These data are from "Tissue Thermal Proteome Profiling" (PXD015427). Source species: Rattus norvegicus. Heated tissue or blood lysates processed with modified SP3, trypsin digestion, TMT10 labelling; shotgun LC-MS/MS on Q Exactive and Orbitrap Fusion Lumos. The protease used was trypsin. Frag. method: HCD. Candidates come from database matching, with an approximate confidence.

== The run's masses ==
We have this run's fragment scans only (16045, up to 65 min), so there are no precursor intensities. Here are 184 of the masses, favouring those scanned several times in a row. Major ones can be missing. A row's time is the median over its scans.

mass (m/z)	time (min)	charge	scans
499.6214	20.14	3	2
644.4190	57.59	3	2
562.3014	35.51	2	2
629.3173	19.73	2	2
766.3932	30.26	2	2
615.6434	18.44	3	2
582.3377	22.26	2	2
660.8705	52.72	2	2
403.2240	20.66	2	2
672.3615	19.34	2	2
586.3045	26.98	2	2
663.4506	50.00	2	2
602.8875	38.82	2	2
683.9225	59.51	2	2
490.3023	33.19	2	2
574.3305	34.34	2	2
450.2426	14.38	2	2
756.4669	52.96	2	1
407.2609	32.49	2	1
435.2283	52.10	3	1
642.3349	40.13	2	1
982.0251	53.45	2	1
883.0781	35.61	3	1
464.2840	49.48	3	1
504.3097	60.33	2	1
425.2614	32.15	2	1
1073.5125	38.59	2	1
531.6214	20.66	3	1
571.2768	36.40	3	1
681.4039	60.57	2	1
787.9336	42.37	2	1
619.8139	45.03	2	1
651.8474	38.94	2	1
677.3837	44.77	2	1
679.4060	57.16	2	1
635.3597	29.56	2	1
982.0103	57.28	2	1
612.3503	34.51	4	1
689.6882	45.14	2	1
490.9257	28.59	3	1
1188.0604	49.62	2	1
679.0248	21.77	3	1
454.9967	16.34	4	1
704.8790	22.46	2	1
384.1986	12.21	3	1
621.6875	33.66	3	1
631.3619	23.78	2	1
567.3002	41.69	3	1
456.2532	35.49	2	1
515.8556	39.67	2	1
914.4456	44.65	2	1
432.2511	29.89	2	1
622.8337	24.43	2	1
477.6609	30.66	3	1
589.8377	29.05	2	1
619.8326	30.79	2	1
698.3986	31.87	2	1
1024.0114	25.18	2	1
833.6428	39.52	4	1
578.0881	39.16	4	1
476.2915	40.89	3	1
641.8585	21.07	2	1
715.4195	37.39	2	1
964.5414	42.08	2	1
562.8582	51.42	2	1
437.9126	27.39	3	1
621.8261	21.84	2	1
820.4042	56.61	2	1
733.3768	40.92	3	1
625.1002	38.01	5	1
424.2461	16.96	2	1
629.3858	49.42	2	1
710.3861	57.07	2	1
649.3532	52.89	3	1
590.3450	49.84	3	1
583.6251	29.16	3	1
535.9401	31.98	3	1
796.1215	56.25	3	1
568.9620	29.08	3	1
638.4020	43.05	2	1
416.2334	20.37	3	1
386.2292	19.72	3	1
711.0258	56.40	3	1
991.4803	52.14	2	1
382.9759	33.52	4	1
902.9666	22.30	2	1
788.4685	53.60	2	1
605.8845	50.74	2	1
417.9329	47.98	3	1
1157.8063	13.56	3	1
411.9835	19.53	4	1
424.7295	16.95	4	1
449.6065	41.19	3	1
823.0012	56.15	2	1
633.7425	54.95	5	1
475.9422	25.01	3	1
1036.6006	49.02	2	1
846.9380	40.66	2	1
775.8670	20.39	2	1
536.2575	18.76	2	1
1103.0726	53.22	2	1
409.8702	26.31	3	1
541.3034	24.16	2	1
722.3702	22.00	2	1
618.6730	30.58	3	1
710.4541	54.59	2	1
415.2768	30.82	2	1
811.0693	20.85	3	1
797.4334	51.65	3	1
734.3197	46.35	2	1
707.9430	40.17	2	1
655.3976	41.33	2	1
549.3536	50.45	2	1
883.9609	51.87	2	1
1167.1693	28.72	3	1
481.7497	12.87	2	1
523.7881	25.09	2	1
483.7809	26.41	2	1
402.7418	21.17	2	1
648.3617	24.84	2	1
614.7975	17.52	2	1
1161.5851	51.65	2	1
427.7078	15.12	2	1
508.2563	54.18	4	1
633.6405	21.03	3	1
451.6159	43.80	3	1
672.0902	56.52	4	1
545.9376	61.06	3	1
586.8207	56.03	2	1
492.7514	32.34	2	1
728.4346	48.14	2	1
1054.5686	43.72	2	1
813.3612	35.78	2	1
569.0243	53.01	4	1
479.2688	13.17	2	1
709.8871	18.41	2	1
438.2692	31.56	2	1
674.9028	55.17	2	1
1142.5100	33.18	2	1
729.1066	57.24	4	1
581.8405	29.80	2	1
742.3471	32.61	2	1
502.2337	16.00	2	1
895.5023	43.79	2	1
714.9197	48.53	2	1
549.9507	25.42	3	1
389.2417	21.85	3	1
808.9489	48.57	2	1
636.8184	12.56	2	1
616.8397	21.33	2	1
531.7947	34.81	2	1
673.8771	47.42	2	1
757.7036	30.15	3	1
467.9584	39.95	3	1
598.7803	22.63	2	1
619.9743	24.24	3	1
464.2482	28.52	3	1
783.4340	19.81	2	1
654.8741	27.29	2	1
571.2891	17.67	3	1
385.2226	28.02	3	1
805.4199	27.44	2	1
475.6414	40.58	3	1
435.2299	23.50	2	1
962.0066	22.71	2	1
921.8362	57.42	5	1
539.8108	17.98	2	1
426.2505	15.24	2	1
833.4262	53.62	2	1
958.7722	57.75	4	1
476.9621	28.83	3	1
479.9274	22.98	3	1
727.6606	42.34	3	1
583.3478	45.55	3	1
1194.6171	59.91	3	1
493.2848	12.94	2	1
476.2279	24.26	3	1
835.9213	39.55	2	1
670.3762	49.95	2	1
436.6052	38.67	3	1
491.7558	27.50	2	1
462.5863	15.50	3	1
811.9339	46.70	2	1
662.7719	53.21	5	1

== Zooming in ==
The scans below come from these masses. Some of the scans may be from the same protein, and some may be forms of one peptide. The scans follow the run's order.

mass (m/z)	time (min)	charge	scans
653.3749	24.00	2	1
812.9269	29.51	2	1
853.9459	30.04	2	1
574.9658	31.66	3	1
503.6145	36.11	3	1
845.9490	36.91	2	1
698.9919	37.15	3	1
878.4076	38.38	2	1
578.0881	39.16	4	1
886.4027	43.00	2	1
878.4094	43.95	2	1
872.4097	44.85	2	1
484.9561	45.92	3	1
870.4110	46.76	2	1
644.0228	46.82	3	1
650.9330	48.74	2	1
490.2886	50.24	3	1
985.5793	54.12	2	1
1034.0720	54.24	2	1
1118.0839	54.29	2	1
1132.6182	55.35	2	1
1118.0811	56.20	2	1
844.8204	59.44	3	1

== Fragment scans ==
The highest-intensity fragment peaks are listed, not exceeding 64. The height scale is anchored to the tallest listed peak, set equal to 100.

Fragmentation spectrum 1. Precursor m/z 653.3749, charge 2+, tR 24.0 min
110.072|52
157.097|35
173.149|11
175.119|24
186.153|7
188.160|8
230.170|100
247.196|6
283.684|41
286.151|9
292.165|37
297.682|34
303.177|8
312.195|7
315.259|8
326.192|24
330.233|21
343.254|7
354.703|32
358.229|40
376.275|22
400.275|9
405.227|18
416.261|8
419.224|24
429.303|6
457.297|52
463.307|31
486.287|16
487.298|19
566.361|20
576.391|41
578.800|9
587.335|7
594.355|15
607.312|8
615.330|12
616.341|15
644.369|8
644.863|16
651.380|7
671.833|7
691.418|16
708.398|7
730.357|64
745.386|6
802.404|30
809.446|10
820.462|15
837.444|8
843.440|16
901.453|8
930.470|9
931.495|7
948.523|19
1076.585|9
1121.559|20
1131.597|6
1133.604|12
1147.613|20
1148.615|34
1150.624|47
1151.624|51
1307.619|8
Suggested sequence: [TMT6plex]-QQEDISK[TMT6plex] (99%)
Protein: Macrophage scavenger receptor 1 (Msr1, D3ZDS2)
Matched peaks:
* 230.170 = tag ion
* 730.357 = b(4)
* 576.391 = y(3)
* 358.229 = b(1)
* 463.307 = y(2)
* 376.275 = y(1)
* 330.233 = a(1)
* 948.523 = y(6)
* 486.287 = b(2)
* 843.440 = b(5)
* 644.863 = precursor-NH3²⁺
* 691.418 = y(4)
* 820.462 = y(5)
* 615.330 = b(3)
* 930.470 = b(6)
* 644.369 = precursor-H2O²⁺
* 587.335 = a(3)
* 931.495 = y(6)-NH3

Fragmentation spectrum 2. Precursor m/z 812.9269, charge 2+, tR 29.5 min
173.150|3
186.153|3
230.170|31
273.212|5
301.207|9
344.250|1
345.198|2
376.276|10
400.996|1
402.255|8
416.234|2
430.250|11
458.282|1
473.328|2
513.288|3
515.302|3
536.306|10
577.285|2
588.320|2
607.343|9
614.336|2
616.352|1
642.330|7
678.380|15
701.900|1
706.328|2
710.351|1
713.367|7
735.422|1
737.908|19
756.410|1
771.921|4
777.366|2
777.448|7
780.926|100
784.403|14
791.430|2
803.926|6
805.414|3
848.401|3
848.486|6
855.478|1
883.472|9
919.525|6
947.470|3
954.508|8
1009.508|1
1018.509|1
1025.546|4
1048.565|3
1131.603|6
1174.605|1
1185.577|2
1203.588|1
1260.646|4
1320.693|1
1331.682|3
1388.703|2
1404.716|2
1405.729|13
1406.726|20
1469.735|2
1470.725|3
Suggested sequence: [TMT6plex]-AEM[Oxidation]EAAVAAC[Carbamidomethyl]K[TMT6plex] (99%)
Protein: Methylmalonate-semialdehyde/malonate-semialdehyde dehydrogenase [acylating], mitochondrial (Aldh6a1, Q02253)
Matched peaks:
* 780.926 = precursor-CH4SO²⁺
* 230.170 = tag ion
* 678.380 = y(4)
* 784.403 = b(6)-CH4SO
* 430.250 = b(2)
* 376.276 = y(1)
* 536.306 = y(2)
* 301.207 = b(1)
* 607.343 = y(3)
* 883.472 = b(7)-CH4SO
* 402.255 = a(2)
* 954.508 = b(8)-CH4SO
* 713.367 = b(5)-CH4SO
* 642.330 = b(4)-CH4SO
* 777.448 = y(5)
* 848.486 = y(6)
* 803.926 = precursor-H2O²⁺
* 919.525 = y(7)
* 1131.603 = y(9)-CH4SO
* 273.212 = a(1)
* 1025.546 = b(9)-CH4SO
* 1260.646 = y(10)-CH4SO
* 947.470 = b(7)
* 513.288 = b(3)-CH4SO
* 1048.565 = y(8)
* 848.401 = b(6)
* 416.234 = y(6)-NH3²⁺
* 706.328 = b(4)
* 777.366 = b(5)
* 1185.577 = b(10)-CH4SO
* 577.285 = b(3)
* 1018.509 = b(8)

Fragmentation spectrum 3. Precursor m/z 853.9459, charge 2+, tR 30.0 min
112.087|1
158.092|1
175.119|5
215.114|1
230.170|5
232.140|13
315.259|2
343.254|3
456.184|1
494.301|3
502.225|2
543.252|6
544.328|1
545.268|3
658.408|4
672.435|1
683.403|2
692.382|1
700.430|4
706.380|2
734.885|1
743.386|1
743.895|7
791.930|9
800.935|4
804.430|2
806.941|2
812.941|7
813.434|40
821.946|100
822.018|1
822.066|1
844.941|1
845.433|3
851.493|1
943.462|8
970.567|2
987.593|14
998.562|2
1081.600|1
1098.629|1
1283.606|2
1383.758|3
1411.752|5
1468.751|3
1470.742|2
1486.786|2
Suggested sequence: [TMT6plex]-LSNRPAFM[Oxidation]PSEGR (90%)
Protein: Alpha-actinin-4 (Actn4, Q9QXQ0) (or a close relative)
Matched peaks:
* 821.946 = precursor-CH4SO²⁺
* 232.140 = y(2)
* 943.462 = y(9)-CH4SO
* 230.170 = tag ion
* 175.119 = y(1)
* 1411.752 = b(11)-CH4SO
* 700.430 = b(4)
* 845.433 = precursor-NH3²⁺
* 545.268 = y(5)
* 343.254 = b(1)
* 683.403 = b(4)-NH3
* 998.562 = b(7)-NH3
* 315.259 = a(1)
* 158.092 = y(1)-NH3
* 112.087 = Imm-R-NH3
* 544.328 = b(3)
* 672.435 = a(4)
* 1098.629 = b(8)-CH4SO
* 851.493 = b(6)-NH3
* 844.941 = precursor-H2O²⁺
* 215.114 = y(2)-NH3

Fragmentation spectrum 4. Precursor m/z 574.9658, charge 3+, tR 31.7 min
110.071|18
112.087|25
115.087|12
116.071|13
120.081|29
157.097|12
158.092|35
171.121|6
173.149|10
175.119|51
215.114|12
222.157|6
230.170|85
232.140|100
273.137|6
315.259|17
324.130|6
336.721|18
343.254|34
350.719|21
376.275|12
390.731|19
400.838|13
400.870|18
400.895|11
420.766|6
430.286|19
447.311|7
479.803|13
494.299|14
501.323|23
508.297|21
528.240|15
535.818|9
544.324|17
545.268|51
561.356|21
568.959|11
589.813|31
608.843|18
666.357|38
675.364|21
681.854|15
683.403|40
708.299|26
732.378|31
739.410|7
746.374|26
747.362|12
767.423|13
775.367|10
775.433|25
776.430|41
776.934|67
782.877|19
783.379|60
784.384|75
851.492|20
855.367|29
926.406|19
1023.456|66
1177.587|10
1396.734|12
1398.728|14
Compared with scan 3, this peptide measures about 16.00 Da heavier. Shared peaks include that scan's b(1), b(3), y(1), y(2) and y(5).
Suggested sequence: [TMT6plex]-LSNRPAFM[Dioxidation]PSEGR (90%)
Protein: Alpha-actinin-4 (Actn4, Q9QXQ0) (or a close relative)
Matched peaks:
* 232.140 = y(2)
* 230.170 = tag ion
* 1023.456 = y(9)
* 545.268 = y(5)
* 175.119 = y(1)
* 683.403 = b(4)-NH3
* 158.092 = y(1)-NH3
* 343.254 = b(1)
* 589.813 = b(8)²⁺
* 120.081 = Imm-F
* 855.367 = y(7)
* 708.299 = y(6)
* 746.374 = b(11)²⁺
* 112.087 = Imm-R-NH3
* 350.719 = b(4)²⁺
* 508.297 = b(7)²⁺
* 851.492 = b(6)-NH3
* 430.286 = b(2)
* 926.406 = y(8)
* 390.731 = b(5)-NH3²⁺
* 544.324 = b(3)
* 315.259 = a(1)
* 528.240 = y(5)-NH3
* 681.854 = b(10)²⁺
* 215.114 = y(2)-NH3
* 568.959 = precursor-H2O³⁺
* 273.137 = y(5)²⁺

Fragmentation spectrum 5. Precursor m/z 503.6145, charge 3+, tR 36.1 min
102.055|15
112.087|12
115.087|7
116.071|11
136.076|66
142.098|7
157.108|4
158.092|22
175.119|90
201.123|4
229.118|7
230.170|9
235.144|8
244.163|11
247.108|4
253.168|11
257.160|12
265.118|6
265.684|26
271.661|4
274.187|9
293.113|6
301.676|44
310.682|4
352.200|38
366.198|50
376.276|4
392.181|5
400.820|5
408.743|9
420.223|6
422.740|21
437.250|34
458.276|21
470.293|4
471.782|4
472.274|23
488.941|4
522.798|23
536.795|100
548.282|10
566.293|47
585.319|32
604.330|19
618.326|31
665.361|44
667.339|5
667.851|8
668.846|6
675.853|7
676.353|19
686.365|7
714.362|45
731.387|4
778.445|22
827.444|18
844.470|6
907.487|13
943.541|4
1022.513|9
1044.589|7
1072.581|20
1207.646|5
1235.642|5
Suggested sequence: [TMT6plex]-TRDELVEYVR (99%)
Protein: Coiled-coil domain-containing protein 91 (Ccdc91, Q6AY97)
Matched peaks:
* 536.795 = b(7)²⁺
* 175.119 = y(1)
* 136.076 = Imm-Y
* 366.198 = b(4)²⁺
* 566.293 = y(4)
* 714.362 = b(4)-NH3
* 301.676 = b(3)²⁺
* 665.361 = y(5)
* 437.250 = y(3)
* 585.319 = b(3)-NH3
* 618.326 = b(8)²⁺
* 472.274 = b(6)²⁺
* 778.445 = y(6)
* 158.092 = y(1)-NH3
* 422.740 = b(5)²⁺
* 1072.581 = b(7)
* 827.444 = b(5)-NH3
* 102.055 = Imm-E
* 907.487 = y(7)
* 257.160 = y(2)-NH3
* 112.087 = Imm-R-NH3
* 244.163 = b(2)²⁺
* 548.282 = y(4)-H2O
* 1022.513 = y(8)
* 274.187 = y(2)
* 230.170 = tag ion
* 1044.589 = a(7)
* 229.118 = int. VE
* 420.223 = y(3)-NH3
* 293.113 = int. EY
* 265.118 = int. EY-CO
* 844.470 = b(5)
* 392.181 = int. VEY
* 1207.646 = a(8)
* 1235.642 = b(8)
* 470.293 = b(2)-NH3
* 157.108 = y(1)-H2O
* 201.123 = int. VE-CO
* 731.387 = b(4)
* 943.541 = b(6)

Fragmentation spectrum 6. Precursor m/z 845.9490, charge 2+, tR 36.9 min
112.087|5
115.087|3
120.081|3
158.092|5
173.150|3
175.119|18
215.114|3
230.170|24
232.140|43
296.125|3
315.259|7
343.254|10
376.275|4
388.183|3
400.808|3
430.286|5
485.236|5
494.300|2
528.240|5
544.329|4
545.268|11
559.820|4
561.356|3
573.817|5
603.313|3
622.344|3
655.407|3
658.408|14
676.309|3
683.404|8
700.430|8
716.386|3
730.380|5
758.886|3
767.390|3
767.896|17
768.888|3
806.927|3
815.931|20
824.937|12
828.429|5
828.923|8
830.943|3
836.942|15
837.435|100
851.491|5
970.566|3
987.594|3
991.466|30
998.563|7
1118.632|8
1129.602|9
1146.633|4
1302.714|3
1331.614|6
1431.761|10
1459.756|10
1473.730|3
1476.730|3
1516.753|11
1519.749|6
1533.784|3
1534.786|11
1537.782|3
Compared with scan 3, the neutral mass is about 15.99 Da lighter. The peaks in common include that scan's b(1), b(3), b(4), y(1), y(2) and y(5).
Suggested sequence: [TMT6plex]-LSNRPAFMPSEGR (99%)
Protein: Alpha-actinin-4 (Actn4, Q9QXQ0) (or a close relative)
Matched peaks:
* 837.435 = precursor-NH3²⁺
* 232.140 = y(2)
* 991.466 = y(9)
* 230.170 = tag ion
* 175.119 = y(1)
* 836.942 = precursor-H2O²⁺
* 545.268 = y(5)
* 1431.761 = a(11)
* 343.254 = b(1)
* 1459.756 = b(11)
* 1129.602 = b(8)-NH3
* 700.430 = b(4)
* 1118.632 = a(8)
* 683.404 = b(4)-NH3
* 315.259 = a(1)
* 998.563 = b(7)-NH3
* 1331.614 = y(12)-NH3
* 528.240 = y(5)-NH3
* 112.087 = Imm-R-NH3
* 158.092 = y(1)-NH3
* 730.380 = b(11)²⁺
* 851.491 = b(6)-NH3
* 430.286 = b(2)
* 573.817 = b(8)²⁺
* 1146.633 = b(8)
* 544.329 = b(3)
* 676.309 = y(6)
* 120.081 = Imm-F
* 622.344 = b(9)²⁺
* 758.886 = b(12)²⁺
* 215.114 = y(2)-NH3

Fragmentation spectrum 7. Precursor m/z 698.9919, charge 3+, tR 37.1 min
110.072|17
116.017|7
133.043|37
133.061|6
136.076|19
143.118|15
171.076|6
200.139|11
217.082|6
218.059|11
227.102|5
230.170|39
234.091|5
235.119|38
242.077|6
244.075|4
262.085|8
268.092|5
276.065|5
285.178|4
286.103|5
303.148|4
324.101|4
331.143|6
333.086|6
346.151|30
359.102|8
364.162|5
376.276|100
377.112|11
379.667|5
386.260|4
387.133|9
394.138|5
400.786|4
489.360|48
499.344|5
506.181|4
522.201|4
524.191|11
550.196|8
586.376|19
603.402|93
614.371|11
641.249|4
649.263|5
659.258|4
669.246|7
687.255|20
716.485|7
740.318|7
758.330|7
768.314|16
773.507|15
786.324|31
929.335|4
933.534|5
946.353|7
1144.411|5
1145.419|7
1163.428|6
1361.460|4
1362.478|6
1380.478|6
Suggested sequence: HPEC[Carbamidomethyl]YVC[Carbamidomethyl]TDC[Carbamidomethyl]GINLK[TMT6plex] (99%)
Protein: PDZ and LIM domain protein 1 (Pdlim1, P52944)
Matched peaks:
* 376.276 = y(1)
* 603.402 = y(3)
* 489.360 = y(2)
* 230.170 = tag ion
* 235.119 = b(2)
* 133.043 = Imm-C(cam)
* 786.324 = b(6)
* 346.151 = b(3)-H2O
* 687.255 = b(5)
* 136.076 = Imm-Y
* 586.376 = y(3)-NH3
* 110.072 = Imm-H
* 768.314 = b(6)-H2O
* 773.507 = y(5)
* 377.112 = int. C[Carbamidomethyl]TD
* 524.191 = b(4)
* 218.059 = int. C[Carbamidomethyl]G
* 387.133 = int. PEC[Carbamidomethyl]
* 262.085 = int. C[Carbamidomethyl]T
* 550.196 = int. PEC[Carbamidomethyl]Y
* 359.102 = int. C[Carbamidomethyl]TD-H2O
* 669.246 = b(5)-H2O
* 946.353 = b(7)
* 758.330 = a(6)
* 716.485 = y(4)
* 217.082 = int. TD
* 331.143 = int. C[Carbamidomethyl]GI
* 333.086 = int. DC[Carbamidomethyl]G
* 933.534 = y(6)
* 364.162 = b(3)
* 234.091 = int. C[Carbamidomethyl]T-CO
* 649.263 = int. PEC[Carbamidomethyl]YV
* 1144.411 = b(9)-H2O
* 227.102 = int. PE
* 276.065 = int. DC[Carbamidomethyl]
* 659.258 = a(5)
* 324.101 = int. C[Carbamidomethyl]Y
* 506.181 = b(4)-H2O
* 1361.460 = b(11)-H2O
* 244.075 = int. C[Carbamidomethyl]T-H2O

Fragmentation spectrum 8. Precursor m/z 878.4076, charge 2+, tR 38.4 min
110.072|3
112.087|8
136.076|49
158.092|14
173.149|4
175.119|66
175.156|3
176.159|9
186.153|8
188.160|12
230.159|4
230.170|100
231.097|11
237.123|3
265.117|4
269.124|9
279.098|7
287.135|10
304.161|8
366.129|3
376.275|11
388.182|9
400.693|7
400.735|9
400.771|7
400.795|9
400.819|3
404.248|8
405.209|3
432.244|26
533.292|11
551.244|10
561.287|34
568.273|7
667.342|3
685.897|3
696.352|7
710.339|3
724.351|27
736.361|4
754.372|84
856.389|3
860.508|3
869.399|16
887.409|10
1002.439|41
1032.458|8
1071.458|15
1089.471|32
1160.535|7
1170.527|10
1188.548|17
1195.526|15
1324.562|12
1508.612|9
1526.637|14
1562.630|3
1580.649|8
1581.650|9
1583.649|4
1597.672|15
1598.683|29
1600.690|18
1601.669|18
Suggested sequence: [TMT6plex]-W[Oxidation]EYYDSVYTER (90%)
Protein: Dipeptidyl peptidase 4 (Dpp4, P14740)
Matched peaks:
* 230.170 = tag ion
* 754.372 = y(6)
* 175.119 = y(1)
* 136.076 = Imm-Y
* 1002.439 = b(5)
* 561.287 = b(2)
* 1089.471 = b(6)
* 724.351 = b(3)
* 432.244 = b(1)
* 1188.548 = b(7)
* 869.399 = y(7)
* 1195.526 = y(9)
* 1071.458 = b(6)-H2O
* 158.092 = y(1)-NH3
* 1324.562 = y(10)
* 533.292 = a(2)
* 231.097 = int. TE
* 1170.527 = b(7)-H2O
* 551.244 = y(4)-NH3
* 287.135 = y(2)-NH3
* 887.409 = b(4)
* 388.182 = y(3)-NH3
* 1032.458 = y(8)
* 112.087 = Imm-R-NH3
* 304.161 = y(2)
* 404.248 = a(1)
* 568.273 = y(4)
* 696.352 = a(3)
* 279.098 = int. YD
* 265.117 = int. YT
* 736.361 = y(6)-H2O
* 405.209 = y(3)
* 366.129 = int. YDS
* 667.342 = y(5)
* 237.123 = int. YT-CO

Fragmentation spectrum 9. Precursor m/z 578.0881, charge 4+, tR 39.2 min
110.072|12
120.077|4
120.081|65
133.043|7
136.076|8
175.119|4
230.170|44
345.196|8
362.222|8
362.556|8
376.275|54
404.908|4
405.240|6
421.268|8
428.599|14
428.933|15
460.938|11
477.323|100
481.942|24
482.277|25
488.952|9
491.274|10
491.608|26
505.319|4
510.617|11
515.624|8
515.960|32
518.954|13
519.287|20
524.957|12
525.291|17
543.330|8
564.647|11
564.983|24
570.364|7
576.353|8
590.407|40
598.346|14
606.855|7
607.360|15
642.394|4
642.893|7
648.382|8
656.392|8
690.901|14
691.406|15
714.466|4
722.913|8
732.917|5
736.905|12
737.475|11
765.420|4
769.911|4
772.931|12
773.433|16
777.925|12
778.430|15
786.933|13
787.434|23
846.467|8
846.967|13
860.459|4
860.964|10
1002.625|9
Suggested sequence: [TMT6plex]-DRK[TMT6plex]PEQVC[Carbamidomethyl]TFITK[TMT6plex] (99%)
Protein: Dipeptidyl peptidase 4 (Dpp4, P14740)
Matched peaks:
* 477.323 = y(2)
* 120.081 = Imm-F
* 376.275 = y(1)
* 230.170 = tag ion
* 590.407 = y(3)
* 787.434 = b(9)²⁺ iso1
* 525.291 = b(9)³⁺ iso1
* 778.430 = b(9)-H2O²⁺ iso1
* 598.346 = b(6)-NH3²⁺
* 786.933 = b(9)²⁺
* 777.925 = b(9)-H2O²⁺
* 524.957 = b(9)³⁺
* 737.475 = y(4)
* 491.274 = b(8)³⁺
* 362.556 = b(5)³⁺ iso1
* 421.268 = b(3)-NH3²⁺
* 656.392 = b(7)²⁺
* 345.196 = b(1)
* 362.222 = b(5)³⁺
* 606.855 = b(6)²⁺
* 133.043 = Imm-C(cam)
* 405.240 = b(6)³⁺ iso1
* 404.908 = b(6)³⁺
* 860.459 = b(10)²⁺

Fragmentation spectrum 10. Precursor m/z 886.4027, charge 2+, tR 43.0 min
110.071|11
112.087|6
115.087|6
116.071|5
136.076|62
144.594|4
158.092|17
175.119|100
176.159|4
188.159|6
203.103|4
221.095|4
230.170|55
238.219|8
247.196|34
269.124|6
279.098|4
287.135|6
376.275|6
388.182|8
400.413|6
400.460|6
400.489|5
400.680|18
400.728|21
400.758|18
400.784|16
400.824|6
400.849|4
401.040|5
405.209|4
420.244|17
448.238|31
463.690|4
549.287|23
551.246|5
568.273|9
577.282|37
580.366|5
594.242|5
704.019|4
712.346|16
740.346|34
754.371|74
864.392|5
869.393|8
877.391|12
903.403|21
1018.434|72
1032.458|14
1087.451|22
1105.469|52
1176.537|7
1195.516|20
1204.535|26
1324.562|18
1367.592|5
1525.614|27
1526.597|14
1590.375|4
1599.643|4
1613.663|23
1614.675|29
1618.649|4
Compared with scan 8, the neutral mass is about 15.99 Da heavier. Recurring here: scan 8's y(1), y(3), y(4), y(6), y(7), y(8), y(9) and y(10). Moved by the same mass: that scan's b(1) to 448.238, b(2) to 577.282, b(3) to 740.346, b(4) to 903.403, b(5) to 1018.434.
Suggested sequence: [TMT6plex]-W[Dioxidation]EYYDSVYTER (90%)
Protein: Dipeptidyl peptidase 4 (Dpp4, P14740)
Matched peaks:
* 175.119 = y(1)
* 754.371 = y(6)
* 1018.434 = b(5)
* 136.076 = Imm-Y
* 230.170 = tag ion
* 1105.469 = b(6)
* 577.282 = b(2)
* 740.346 = b(3)
* 448.238 = b(1)
* 1204.535 = b(7)
* 549.287 = a(2)
* 1087.451 = b(6)-H2O
* 903.403 = b(4)
* 1195.516 = y(9)
* 1324.562 = y(10)
* 420.244 = a(1)
* 158.092 = y(1)-NH3
* 712.346 = a(3)
* 1032.458 = y(8)
* 877.391 = precursor-H2O²⁺
* 568.273 = y(4)
* 869.393 = y(7)
* 388.182 = y(3)-NH3
* 1176.537 = a(7)
* 287.135 = y(2)-NH3
* 112.087 = Imm-R-NH3
* 551.246 = y(4)-NH3
* 1367.592 = b(8)
* 405.209 = y(3)
* 279.098 = int. YD

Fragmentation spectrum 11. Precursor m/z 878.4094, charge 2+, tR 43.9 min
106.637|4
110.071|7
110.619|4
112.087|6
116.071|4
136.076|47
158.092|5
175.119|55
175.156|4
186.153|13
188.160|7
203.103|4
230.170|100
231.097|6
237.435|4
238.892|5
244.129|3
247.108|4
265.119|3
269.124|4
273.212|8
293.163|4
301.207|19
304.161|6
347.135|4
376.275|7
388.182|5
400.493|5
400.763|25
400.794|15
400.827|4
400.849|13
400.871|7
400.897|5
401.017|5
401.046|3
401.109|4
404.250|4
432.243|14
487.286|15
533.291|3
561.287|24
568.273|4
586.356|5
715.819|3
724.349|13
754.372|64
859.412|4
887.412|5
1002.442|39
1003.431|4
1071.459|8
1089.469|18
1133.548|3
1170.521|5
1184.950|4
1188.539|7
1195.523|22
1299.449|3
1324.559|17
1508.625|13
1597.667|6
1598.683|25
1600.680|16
Same precursor as scan 8, but 6 min later. Shared peaks include that scan's b(6), b(7), y(1), y(2), y(4), y(6), y(9) and y(10).
Suggested sequence: [TMT6plex]-W[Oxidation]EYYDSVYTER (90%)
Protein: Dipeptidyl peptidase 4 (Dpp4, P14740)
Matched peaks:
* 230.170 = tag ion
* 754.372 = y(6)
* 175.119 = y(1)
* 136.076 = Imm-Y
* 1002.442 = b(5)
* 561.287 = b(2)
* 1195.523 = y(9)
* 1089.469 = b(6)
* 1324.559 = y(10)
* 432.243 = b(1)
* 724.349 = b(3)
* 1071.459 = b(6)-H2O
* 1188.539 = b(7)
* 231.097 = int. TE
* 304.161 = y(2)
* 112.087 = Imm-R-NH3
* 1170.521 = b(7)-H2O
* 887.412 = b(4)
* 388.182 = y(3)-NH3
* 158.092 = y(1)-NH3
* 568.273 = y(4)
* 404.250 = a(1)
* 203.103 = int. TE-CO
* 247.108 = int. YT-H2O
* 859.412 = a(4)
* 533.291 = a(2)
* 265.119 = int. YT

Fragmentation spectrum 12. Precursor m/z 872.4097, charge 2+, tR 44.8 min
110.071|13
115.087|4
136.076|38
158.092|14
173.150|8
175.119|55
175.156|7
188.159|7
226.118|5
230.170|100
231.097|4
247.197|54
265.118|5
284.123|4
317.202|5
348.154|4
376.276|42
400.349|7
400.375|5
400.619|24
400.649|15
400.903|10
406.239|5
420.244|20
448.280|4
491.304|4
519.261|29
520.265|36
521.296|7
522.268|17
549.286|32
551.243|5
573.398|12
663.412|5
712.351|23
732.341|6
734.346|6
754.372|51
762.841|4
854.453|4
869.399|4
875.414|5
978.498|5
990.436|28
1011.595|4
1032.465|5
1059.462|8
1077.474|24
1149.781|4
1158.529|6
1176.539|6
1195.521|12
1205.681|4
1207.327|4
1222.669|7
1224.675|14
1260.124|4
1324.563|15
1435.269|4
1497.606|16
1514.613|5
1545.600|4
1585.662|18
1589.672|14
Relative to scan 8, this peptide measures about 12.00 Da lighter. Shared peaks include that scan's y(1), y(6), y(7), y(8), y(9) and y(10). Shifted by that mass: that scan's b(1) to 420.244, b(2) to 549.286, b(3) to 712.351, b(4) to 875.414, b(5) to 990.436.
Suggested sequence: [TMT6plex]-W[Trp->Kynurenin]EYYDSVYTER (90%)
Protein: Dipeptidyl peptidase 4 (Dpp4, P14740)
Matched peaks:
* 230.170 = tag ion
* 175.119 = y(1)
* 754.372 = y(6)
* 136.076 = Imm-Y
* 549.286 = b(2)
* 990.436 = b(5)
* 1077.474 = b(6)
* 712.351 = b(3)
* 420.244 = b(1)
* 1324.563 = y(10)
* 158.092 = y(1)-NH3
* 1195.521 = y(9)
* 1059.462 = b(6)-H2O
* 521.296 = a(2)
* 1158.529 = b(7)-H2O
* 1176.539 = b(7)
* 551.243 = y(4)-NH3
* 875.414 = b(4)
* 1032.465 = y(8)
* 869.399 = y(7)

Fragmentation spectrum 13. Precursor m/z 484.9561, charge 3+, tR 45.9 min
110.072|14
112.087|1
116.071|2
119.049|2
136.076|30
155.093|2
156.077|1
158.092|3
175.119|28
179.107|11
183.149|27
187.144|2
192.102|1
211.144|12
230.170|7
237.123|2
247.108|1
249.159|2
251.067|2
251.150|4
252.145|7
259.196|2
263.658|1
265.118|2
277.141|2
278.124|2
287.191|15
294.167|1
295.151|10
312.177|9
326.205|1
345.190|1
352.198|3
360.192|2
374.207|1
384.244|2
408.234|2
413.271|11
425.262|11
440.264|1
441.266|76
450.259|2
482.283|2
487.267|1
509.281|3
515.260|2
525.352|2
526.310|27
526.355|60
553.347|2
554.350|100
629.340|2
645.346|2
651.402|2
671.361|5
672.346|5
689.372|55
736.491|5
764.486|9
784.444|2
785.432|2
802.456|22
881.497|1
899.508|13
Suggested sequence: [TMT6plex]-GPGLPLYTLHR (99%)
Protein: Dipeptidyl peptidase 4 (Dpp4, P14740)
Matched peaks:
* 554.350 = b(4)
* 441.266 = b(3)
* 526.355 = a(4)
* 689.372 = y(5)
* 136.076 = Imm-Y
* 175.119 = y(1)
* 526.310 = y(4)
* 183.149 = int. LP-CO
* 802.456 = y(6)
* 287.191 = b(1)
* 110.072 = Imm-H
* 899.508 = y(7)
* 211.144 = int. LP
* 413.271 = a(3)
* 425.262 = y(3)
* 295.151 = y(2)-NH3
* 764.486 = b(6)
* 312.177 = y(2)
* 230.170 = tag ion
* 671.361 = y(5)-H2O
* 736.491 = a(6)
* 672.346 = y(5)-NH3
* 251.150 = int. LH
* 158.092 = y(1)-NH3
* 509.281 = y(4)-NH3
* 352.198 = int. TLH
* 408.234 = y(3)-NH3
* 651.402 = b(5)
* 237.123 = int. YT-CO
* 784.444 = y(6)-H2O
* 384.244 = b(2)
* 450.259 = y(7)²⁺
* 515.260 = int. YTLH
* 785.432 = y(6)-NH3
* 259.196 = a(1)
* 265.118 = int. YT
* 112.087 = Imm-R-NH3
* 345.190 = y(5)²⁺
* 881.497 = y(7)-H2O
* 247.108 = int. YT-H2O
* 294.167 = y(2)-H2O
* 263.658 = y(4)²⁺
* 374.207 = int. PLY

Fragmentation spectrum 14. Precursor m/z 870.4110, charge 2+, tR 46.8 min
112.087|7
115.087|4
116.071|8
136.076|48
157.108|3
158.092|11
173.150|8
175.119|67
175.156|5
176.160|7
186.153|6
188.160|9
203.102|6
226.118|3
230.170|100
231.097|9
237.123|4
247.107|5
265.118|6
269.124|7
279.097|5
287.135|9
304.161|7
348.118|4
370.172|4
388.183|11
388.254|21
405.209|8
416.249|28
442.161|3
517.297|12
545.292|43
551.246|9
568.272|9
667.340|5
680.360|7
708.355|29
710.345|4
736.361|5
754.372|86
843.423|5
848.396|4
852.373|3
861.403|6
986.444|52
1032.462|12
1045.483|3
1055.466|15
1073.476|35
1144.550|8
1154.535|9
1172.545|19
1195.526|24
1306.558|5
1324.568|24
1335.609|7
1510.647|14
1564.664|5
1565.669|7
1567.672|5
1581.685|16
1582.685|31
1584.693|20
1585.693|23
Compared with scan 12, this peptide measures about 4.00 Da lighter. The peaks in common include scan 12's y(1), y(6), y(8), y(9) and y(10). Shifted by that mass: that scan's b(1) to 416.249, b(2) to 545.292, b(3) to 708.355, b(5) to 986.444, b(6) to 1073.476.
Suggested sequence: [TMT6plex]-WEYYDSVYTER (99%)
Protein: Dipeptidyl peptidase 4 (Dpp4, P14740)
Matched peaks:
* 230.170 = tag ion
* 754.372 = y(6)
* 175.119 = y(1)
* 986.444 = b(5)
* 136.076 = Imm-Y
* 545.292 = b(2)
* 1073.476 = b(6)
* 708.355 = b(3)
* 416.249 = b(1)
* 1324.568 = y(10)
* 1195.526 = y(9)
* 388.254 = a(1)
* 1172.545 = b(7)
* 1055.466 = b(6)-H2O
* 1032.462 = y(8)
* 517.297 = a(2)
* 158.092 = y(1)-NH3
* 388.183 = y(3)-NH3
* 551.246 = y(4)-NH3
* 231.097 = int. TE
* 287.135 = y(2)-NH3
* 568.272 = y(4)
* 1154.535 = b(7)-H2O
* 405.209 = y(3)
* 1144.550 = a(7)
* 304.161 = y(2)
* 1335.609 = b(8)
* 680.360 = a(3)
* 112.087 = Imm-R-NH3
* 265.118 = int. YT
* 861.403 = precursor-H2O²⁺
* 203.102 = int. TE-CO
* 736.361 = y(6)-H2O
* 279.097 = int. YD
* 247.107 = int. YT-H2O
* 1306.558 = y(10)-H2O
* 667.340 = y(5)
* 237.123 = int. YT-CO
* 1045.483 = a(6)
* 442.161 = int. YYD
* 852.373 = y(7)-NH3
* 157.108 = y(1)-H2O

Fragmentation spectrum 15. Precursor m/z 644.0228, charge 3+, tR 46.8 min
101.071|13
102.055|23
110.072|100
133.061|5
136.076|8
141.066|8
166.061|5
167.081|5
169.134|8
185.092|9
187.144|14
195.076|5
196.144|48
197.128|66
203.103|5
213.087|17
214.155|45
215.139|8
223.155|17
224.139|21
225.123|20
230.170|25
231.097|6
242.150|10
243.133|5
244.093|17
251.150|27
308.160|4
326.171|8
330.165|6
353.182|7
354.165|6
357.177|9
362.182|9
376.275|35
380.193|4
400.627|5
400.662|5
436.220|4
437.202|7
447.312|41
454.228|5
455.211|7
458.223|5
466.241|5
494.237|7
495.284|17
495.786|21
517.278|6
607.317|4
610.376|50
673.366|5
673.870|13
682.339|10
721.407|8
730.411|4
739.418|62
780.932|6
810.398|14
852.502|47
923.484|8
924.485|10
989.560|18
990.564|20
Suggested sequence: QLETIDQLHLEYAK[TMT6plex] (99%)
Protein: Alpha-actinin-4 (Actn4, Q9QXQ0)
Matched peaks:
* 110.072 = Imm-H
* 197.128 = int. TI-H2O
* 739.418 = y(4)
* 610.376 = y(3)
* 852.502 = y(5)
* 214.155 = a(2)
* 447.312 = y(2)
* 376.275 = y(1)
* 251.150 = int. LH
* 230.170 = tag ion
* 102.055 = Imm-E
* 224.139 = b(2)-H2O
* 990.564 = y(6) iso1
* 225.123 = b(2)-NH3
* 989.560 = y(6)
* 213.087 = int. ET-H2O
* 244.093 = int. DQ
* 223.155 = int. LH-CO
* 495.284 = y(6)²⁺
* 187.144 = int. TI-CO
* 810.398 = b(7)-H2O
* 101.071 = a(1)
* 682.339 = b(6)-H2O
* 242.150 = b(2)
* 362.182 = int. HLE-H2O
* 357.177 = int. IDQ
* 215.139 = int. TI
* 923.484 = b(8)-H2O
* 721.407 = y(4)-H2O
* 136.076 = Imm-Y
* 494.237 = int. DQLH
* 353.182 = b(3)-H2O
* 455.211 = b(4)-NH3
* 354.165 = b(3)-NH3
* 231.097 = int. ET
* 330.165 = int. TID
* 454.228 = b(4)-H2O
* 673.366 = y(9)²⁺
* 458.223 = int. TIDQ
* 243.133 = int. LE
* 203.103 = int. ET-CO
* 380.193 = int. HLE

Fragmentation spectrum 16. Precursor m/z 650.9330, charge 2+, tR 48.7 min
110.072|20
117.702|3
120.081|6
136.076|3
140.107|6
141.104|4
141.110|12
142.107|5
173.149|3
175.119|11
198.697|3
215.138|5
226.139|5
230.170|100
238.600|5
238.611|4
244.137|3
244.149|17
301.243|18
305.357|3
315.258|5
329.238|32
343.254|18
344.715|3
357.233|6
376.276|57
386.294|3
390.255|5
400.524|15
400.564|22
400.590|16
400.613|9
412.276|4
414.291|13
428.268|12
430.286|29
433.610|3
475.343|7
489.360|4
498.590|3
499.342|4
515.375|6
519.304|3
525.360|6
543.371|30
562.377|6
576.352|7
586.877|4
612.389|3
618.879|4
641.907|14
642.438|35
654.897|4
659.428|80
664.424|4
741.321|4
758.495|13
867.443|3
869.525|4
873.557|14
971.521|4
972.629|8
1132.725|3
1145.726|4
Suggested sequence: [TMT6plex]-VTIVPSVK[TMT6plex] (98%)
Protein: SID1 transmembrane family member 1 (Sidt1, Q6Q3F5)
Matched peaks:
* 230.170 = tag ion
* 659.428 = y(4)
* 376.276 = y(1)
* 642.438 = b(4)
* 329.238 = b(1)
* 543.371 = b(3)
* 430.286 = b(2)
* 301.243 = a(1)
* 758.495 = y(5)
* 972.629 = y(7)
* 475.343 = y(2)
* 562.377 = y(3)
* 515.375 = a(3)
* 525.360 = b(3)-H2O
* 215.138 = int. TI
* 412.276 = b(2)-H2O

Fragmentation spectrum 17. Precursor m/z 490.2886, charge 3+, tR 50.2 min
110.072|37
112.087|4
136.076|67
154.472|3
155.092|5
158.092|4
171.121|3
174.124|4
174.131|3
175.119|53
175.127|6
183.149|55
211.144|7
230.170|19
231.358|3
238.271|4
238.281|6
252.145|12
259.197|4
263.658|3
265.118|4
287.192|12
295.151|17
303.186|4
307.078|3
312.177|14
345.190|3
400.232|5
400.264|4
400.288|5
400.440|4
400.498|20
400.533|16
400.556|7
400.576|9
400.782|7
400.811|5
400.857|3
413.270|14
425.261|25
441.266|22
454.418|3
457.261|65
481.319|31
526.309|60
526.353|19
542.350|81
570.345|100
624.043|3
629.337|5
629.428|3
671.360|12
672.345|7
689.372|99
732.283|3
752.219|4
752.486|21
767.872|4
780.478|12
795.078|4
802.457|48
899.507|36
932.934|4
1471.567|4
Compared with scan 13, the neutral mass is about 16.00 Da heavier. Shared peaks include that scan's y(2), y(3), y(4), y(4)²⁺, y(5), y(5)²⁺, y(6) and y(7). Moved by the same mass: scan 13's b(3) to 457.261, b(4) to 570.345, b(6) to 780.478.
Suggested sequence: [TMT6plex]-GP[Oxidation]GLPLYTLHR (75%)
Protein: Dipeptidyl peptidase 4 (Dpp4, P14740), if the peptide is right
Matched peaks:
* 570.345 = b(4)
* 689.372 = y(5)
* 542.350 = a(4)
* 136.076 = Imm-Y
* 457.261 = b(3)
* 526.309 = y(4)
* 183.149 = int. LP-CO
* 175.119 = y(1)
* 802.457 = y(6)
* 110.072 = Imm-H
* 899.507 = y(7)
* 425.261 = y(3)
* 752.486 = a(6)
* 230.170 = tag ion
* 295.151 = y(2)-NH3
* 312.177 = y(2)
* 780.478 = b(6)
* 287.192 = b(1)
* 671.360 = y(5)-H2O
* 672.345 = y(5)-NH3
* 211.144 = int. LP
* 112.087 = Imm-R-NH3
* 158.092 = y(1)-NH3
* 265.118 = int. YT
* 259.197 = a(1)
* 345.190 = y(5)²⁺
* 263.658 = y(4)²⁺

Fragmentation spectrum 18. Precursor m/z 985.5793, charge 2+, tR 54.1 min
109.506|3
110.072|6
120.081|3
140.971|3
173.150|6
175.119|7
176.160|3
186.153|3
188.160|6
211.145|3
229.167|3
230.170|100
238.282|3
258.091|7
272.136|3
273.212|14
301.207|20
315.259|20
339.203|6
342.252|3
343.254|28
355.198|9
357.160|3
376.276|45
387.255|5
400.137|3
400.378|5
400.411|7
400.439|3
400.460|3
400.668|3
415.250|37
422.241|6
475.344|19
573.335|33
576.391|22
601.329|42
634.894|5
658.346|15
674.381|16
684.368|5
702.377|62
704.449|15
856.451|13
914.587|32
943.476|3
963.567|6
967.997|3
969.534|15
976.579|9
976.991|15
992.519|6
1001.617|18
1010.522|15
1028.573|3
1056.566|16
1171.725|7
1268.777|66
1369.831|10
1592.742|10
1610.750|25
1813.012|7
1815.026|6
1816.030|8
Suggested sequence: [TMT6plex]-ANWTPGLSPIQTVK[TMT6plex] (99%)
Protein: RT1-DMb (RT1-DMb, Q95575)
Matched peaks:
* 230.170 = tag ion
* 1268.777 = y(10)
* 702.377 = b(4)
* 376.276 = y(1)
* 601.329 = b(3)
* 415.250 = b(2)
* 573.335 = a(3)
* 914.587 = y(6)
* 576.391 = y(3)
* 301.207 = b(1)
* 475.344 = y(2)
* 1001.617 = y(7)
* 674.381 = a(4)
* 1056.566 = b(8)
* 704.449 = y(4)
* 969.534 = b(7)
* 273.212 = a(1)
* 856.451 = b(6)
* 1369.831 = y(11)
* 976.579 = precursor-H2O²⁺
* 355.198 = int. PGLS
* 1171.725 = y(9)
* 339.203 = int. PIQ
* 387.255 = a(2)
* 634.894 = y(10)²⁺
* 684.368 = b(4)-H2O
* 211.145 = int. PI
* 1028.573 = a(8)

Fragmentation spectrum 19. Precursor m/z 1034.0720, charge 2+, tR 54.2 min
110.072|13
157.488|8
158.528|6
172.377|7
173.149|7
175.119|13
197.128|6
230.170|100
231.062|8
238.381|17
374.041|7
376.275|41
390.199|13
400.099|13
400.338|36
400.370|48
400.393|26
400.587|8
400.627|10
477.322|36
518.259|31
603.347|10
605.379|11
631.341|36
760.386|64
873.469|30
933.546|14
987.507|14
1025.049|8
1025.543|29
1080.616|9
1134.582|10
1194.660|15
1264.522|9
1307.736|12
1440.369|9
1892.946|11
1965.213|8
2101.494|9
Suggested sequence: [TMT6plex]-C[Carbamidomethyl]QLEINFNTLQTK[TMT6plex] (99%)
Protein: Alpha-actinin-4 (Actn4, Q9QXQ0) (or a close relative)
Matched peaks:
* 230.170 = tag ion
* 760.386 = b(4)
* 376.275 = y(1)
* 477.322 = y(2)
* 631.341 = b(3)
* 518.259 = b(2)
* 873.469 = b(5)
* 1025.543 = precursor-NH3²⁺
* 1194.660 = y(8)
* 933.546 = y(6)
* 987.507 = b(6)
* 390.199 = b(1)
* 1307.736 = y(9)
* 605.379 = y(3)
* 1134.582 = b(7)
* 603.347 = a(3)
* 1080.616 = y(7)
* 1025.049 = precursor-H2O²⁺

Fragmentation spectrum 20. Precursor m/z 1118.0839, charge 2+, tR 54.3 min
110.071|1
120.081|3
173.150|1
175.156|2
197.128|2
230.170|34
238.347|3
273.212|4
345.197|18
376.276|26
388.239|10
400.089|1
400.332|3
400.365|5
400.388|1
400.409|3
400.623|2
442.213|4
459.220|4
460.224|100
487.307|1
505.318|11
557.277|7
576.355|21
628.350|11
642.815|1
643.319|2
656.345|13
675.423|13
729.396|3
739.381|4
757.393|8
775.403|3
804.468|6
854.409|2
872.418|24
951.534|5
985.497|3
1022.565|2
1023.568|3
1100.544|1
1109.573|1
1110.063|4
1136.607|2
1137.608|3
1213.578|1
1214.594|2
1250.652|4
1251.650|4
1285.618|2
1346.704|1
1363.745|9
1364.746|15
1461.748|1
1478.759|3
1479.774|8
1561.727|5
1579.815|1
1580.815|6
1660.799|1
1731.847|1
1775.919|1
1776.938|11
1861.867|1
Suggested sequence: [TMT6plex]-DDPVTN[Deamidated]LNNAFEVAEK[TMT6plex] (99%)
Protein: Alpha-actinin-4 (Actn4, Q9QXQ0)
Matched peaks:
* 460.224 = b(2)
* 230.170 = tag ion
* 376.276 = y(1)
* 872.418 = b(6)
* 576.355 = y(3)
* 345.197 = b(1)
* 675.423 = y(4)
* 656.345 = b(4)
* 628.350 = a(4)
* 505.318 = y(2)
* 1363.745 = y(10)
* 757.393 = b(5)
* 557.277 = b(3)
* 804.468 = y(5)
* 951.534 = y(6)
* 1251.650 = y(9) iso1
* 739.381 = b(5)-H2O
* 1250.652 = y(9)
* 442.213 = b(2)-H2O
* 985.497 = b(7)
* 729.396 = a(5)
* 1478.759 = y(11)
* 120.081 = Imm-F
* 854.409 = b(6)-H2O
* 1136.607 = y(8)
* 1022.565 = y(7)
* 197.128 = int. PV
* 1109.573 = precursor-NH3²⁺
* 1579.815 = y(12)
* 487.307 = y(2)-H2O
* 1346.704 = y(10)-NH3
* 1461.748 = y(11)-NH3
* 1213.578 = b(9)

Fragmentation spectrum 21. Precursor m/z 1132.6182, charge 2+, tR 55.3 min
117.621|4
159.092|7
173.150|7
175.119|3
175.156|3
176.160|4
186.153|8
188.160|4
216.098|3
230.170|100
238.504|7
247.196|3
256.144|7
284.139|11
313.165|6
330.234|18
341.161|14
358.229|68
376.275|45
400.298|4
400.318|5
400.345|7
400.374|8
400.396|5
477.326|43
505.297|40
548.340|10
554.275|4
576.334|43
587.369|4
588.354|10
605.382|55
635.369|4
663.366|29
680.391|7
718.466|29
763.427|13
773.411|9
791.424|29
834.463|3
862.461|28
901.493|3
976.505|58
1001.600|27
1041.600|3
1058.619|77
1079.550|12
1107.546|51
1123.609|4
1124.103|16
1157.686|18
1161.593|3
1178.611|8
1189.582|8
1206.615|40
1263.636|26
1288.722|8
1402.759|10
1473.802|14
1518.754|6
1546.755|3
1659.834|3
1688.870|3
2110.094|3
Suggested sequence: [TMT6plex]-QFASQANMVGPWIQTK[TMT6plex] (99%)
Protein: Alpha-actinin-4 (Actn4, Q9QXQ0)
Matched peaks:
* 230.170 = tag ion
* 1058.619 = y(7)
* 358.229 = b(1)
* 976.505 = b(7)
* 605.382 = y(3)
* 1107.546 = b(8)
* 376.275 = y(1)
* 576.334 = b(3)
* 477.326 = y(2)
* 505.297 = b(2)
* 1206.615 = b(9)
* 718.466 = y(4)
* 791.424 = b(5)
* 663.366 = b(4)
* 862.461 = b(6)
* 1001.600 = y(6)
* 1263.636 = b(10)
* 330.234 = a(1)
* 1157.686 = y(8)
* 1124.103 = precursor-NH3²⁺
* 1473.802 = y(11)
* 341.161 = int. GPW
* 763.427 = a(5)
* 1079.550 = a(8)
* 284.139 = int. PW
* 588.354 = y(3)-NH3
* 548.340 = a(3)
* 1402.759 = y(10)
* 773.411 = b(5)-H2O
* 1178.611 = a(9)
* 1288.722 = y(9)
* 1189.582 = b(9)-NH3
* 256.144 = int. PW-CO
* 159.092 = Imm-W
* 1123.609 = precursor-H2O²⁺
* 587.369 = y(3)-H2O
* 635.369 = a(4)
* 1546.755 = b(12)
* 216.098 = int. SQ
* 1041.600 = y(7)-NH3
* 834.463 = a(6)

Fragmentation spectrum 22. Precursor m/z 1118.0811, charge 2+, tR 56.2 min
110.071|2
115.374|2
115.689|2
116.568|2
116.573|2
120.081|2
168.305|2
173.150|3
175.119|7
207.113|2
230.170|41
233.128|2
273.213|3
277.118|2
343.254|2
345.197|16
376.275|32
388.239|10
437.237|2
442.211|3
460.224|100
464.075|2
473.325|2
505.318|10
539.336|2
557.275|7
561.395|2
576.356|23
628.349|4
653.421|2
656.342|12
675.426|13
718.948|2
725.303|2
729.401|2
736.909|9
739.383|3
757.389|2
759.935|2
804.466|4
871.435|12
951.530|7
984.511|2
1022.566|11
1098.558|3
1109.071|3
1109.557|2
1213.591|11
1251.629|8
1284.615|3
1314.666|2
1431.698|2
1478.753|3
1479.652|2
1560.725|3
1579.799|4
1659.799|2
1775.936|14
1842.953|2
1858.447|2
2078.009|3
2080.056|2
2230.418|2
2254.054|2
Same precursor as scan 20, but 2 min later. A modification may sit on another residue here, which would move the fragments between the two sites. Recurring here: that scan's y(2), y(3), y(4), y(5), y(6), y(7), y(11) and y(12).
Suggested sequence: [TMT6plex]-DDPVTNLNN[Deamidated]AFEVAEK[TMT6plex] (98%)
Protein: Alpha-actinin-4 (Actn4, Q9QXQ0)
Matched peaks:
* 460.224 = b(2)
* 230.170 = tag ion
* 376.275 = y(1)
* 576.356 = y(3)
* 345.197 = b(1)
* 1775.936 = y(14)
* 675.426 = y(4)
* 656.342 = b(4)
* 871.435 = b(6)
* 1213.591 = b(9)
* 1022.566 = y(7)
* 505.318 = y(2)
* 1251.629 = y(9)
* 951.530 = y(6)
* 557.275 = b(3)
* 1579.799 = y(12)
* 804.466 = y(5)
* 628.349 = a(4)
* 1478.753 = y(11)
* 1098.558 = b(8)
* 1109.071 = precursor-H2O²⁺
* 442.211 = b(2)-H2O
* 739.383 = b(5)-H2O
* 1560.725 = b(12)
* 1284.615 = b(10)
* 1659.799 = b(13)
* 1109.557 = precursor-NH3²⁺
* 1431.698 = b(11)
* 984.511 = b(7)
* 757.389 = b(5)
* 120.081 = Imm-F
* 277.118 = int. FE

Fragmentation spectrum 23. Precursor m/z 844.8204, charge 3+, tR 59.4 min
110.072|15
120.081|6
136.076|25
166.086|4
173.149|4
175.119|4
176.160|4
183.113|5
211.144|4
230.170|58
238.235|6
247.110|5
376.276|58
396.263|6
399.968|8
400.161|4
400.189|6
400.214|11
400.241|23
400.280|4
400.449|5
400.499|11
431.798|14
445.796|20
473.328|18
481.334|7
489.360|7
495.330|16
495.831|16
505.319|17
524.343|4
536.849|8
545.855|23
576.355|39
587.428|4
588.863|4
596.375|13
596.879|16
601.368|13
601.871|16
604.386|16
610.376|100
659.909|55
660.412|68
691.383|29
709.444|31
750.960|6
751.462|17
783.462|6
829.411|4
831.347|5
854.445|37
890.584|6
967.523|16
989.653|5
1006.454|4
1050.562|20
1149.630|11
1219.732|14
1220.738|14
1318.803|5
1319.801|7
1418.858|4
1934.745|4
Suggested sequence: [TMT6plex]-K[TMT6plex]FGVVTEVVM[Oxidation]IYDAEK[TMT6plex] isolated at M+1 (99%)
Protein: DAZ-associated protein 1 (Dazap1, A0A8J8XF56)
Matched peaks:
* 610.376 = b(7)²⁺
* 660.412 = b(8)²⁺ iso1
* 230.170 = tag ion
* 376.276 = y(1)
* 659.909 = b(8)²⁺
* 576.355 = y(3)
* 854.445 = y(5)
* 709.444 = b(9)²⁺
* 691.383 = y(4)
* 136.076 = Imm-Y
* 545.855 = b(6)²⁺
* 445.796 = b(4)²⁺
* 1050.562 = y(7)-CH4SO
* 505.319 = y(2)
* 601.871 = b(7)-H2O²⁺ iso1
* 495.831 = b(5)²⁺ iso1
* 495.330 = b(5)²⁺
* 967.523 = y(6)
* 601.368 = b(7)-H2O²⁺
* 1149.630 = y(8)-CH4SO
* 536.849 = b(6)-H2O²⁺
* 1319.801 = b(8) iso1
* 396.263 = b(3)²⁺
* 120.081 = Imm-F
* 890.584 = b(4)
* 247.110 = int. VM[Oxidation]
* 989.653 = b(5)
* 1318.803 = b(8)
* 587.428 = b(1)

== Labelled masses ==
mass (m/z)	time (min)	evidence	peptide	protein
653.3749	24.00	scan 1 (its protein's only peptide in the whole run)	[TMT6plex]-QQEDISK[TMT6plex]	Msr1 (rests on one peptide)
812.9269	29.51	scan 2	[TMT6plex]-AEM[Oxidation]EAAVAAC[Carbamidomethyl]K[TMT6plex]	Aldh6a1
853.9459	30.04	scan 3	[TMT6plex]-LSNRPAFM[Oxidation]PSEGR	Actn4 (or a close relative)
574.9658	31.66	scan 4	[TMT6plex]-LSNRPAFM[Dioxidation]PSEGR	Actn4 (or a close relative)
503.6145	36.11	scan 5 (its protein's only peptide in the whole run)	[TMT6plex]-TRDELVEYVR	Ccdc91 (rests on one peptide)
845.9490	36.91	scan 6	[TMT6plex]-LSNRPAFMPSEGR	Actn4 (or a close relative)
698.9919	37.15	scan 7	HPEC[Carbamidomethyl]YVC[Carbamidomethyl]TDC[Carbamidomethyl]GINLK[TMT6plex]	Pdlim1
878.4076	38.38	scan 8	[TMT6plex]-W[Oxidation]EYYDSVYTER	Dpp4
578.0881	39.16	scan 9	[TMT6plex]-DRK[TMT6plex]PEQVC[Carbamidomethyl]TFITK[TMT6plex]	Dpp4
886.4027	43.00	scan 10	[TMT6plex]-W[Dioxidation]EYYDSVYTER	Dpp4
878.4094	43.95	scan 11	[TMT6plex]-W[Oxidation]EYYDSVYTER	Dpp4
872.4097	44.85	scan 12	[TMT6plex]-W[Trp->Kynurenin]EYYDSVYTER	Dpp4
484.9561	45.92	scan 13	[TMT6plex]-GPGLPLYTLHR	Dpp4
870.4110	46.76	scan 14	[TMT6plex]-WEYYDSVYTER	Dpp4
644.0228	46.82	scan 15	QLETIDQLHLEYAK[TMT6plex]	Actn4
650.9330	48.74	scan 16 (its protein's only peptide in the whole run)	[TMT6plex]-VTIVPSVK[TMT6plex]	Sidt1 (rests on one peptide)
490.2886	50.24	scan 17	[TMT6plex]-GP[Oxidation]GLPLYTLHR (uncertain)	Dpp4, if the peptide is right
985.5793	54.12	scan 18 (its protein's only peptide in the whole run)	[TMT6plex]-ANWTPGLSPIQTVK[TMT6plex]	RT1-DMb (rests on one peptide)
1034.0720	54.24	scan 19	[TMT6plex]-C[Carbamidomethyl]QLEINFNTLQTK[TMT6plex]	Actn4 (or a close relative)
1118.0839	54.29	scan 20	[TMT6plex]-DDPVTN[Deamidated]LNNAFEVAEK[TMT6plex]	Actn4
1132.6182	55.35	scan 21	[TMT6plex]-QFASQANMVGPWIQTK[TMT6plex]	Actn4
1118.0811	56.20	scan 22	[TMT6plex]-DDPVTNLNN[Deamidated]AFEVAEK[TMT6plex]	Actn4
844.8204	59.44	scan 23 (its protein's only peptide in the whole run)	[TMT6plex]-K[TMT6plex]FGVVTEVVM[Oxidation]IYDAEK[TMT6plex] isolated at M+1	Dazap1 (rests on one peptide)

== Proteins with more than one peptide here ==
- Scans 3, 4, 6, 15, 19, 20, 21 and 22: 5 peptides of Alpha-actinin-4 (Actn4, Q9QXQ0). These scans cover residues 218-233, 351-363, 366-378, 522-535 and 653-668 of its 911 residues. 2 of the peptides could also come from a close relative.
- Scans 8, 9, 10, 11, 12, 13 and 14: 3 peptides of Dipeptidyl peptidase 4 (Dpp4, P14740). These scans cover residues 388-400, 475-485 and 660-670 of its 767 residues. Scan 17 may belong here too.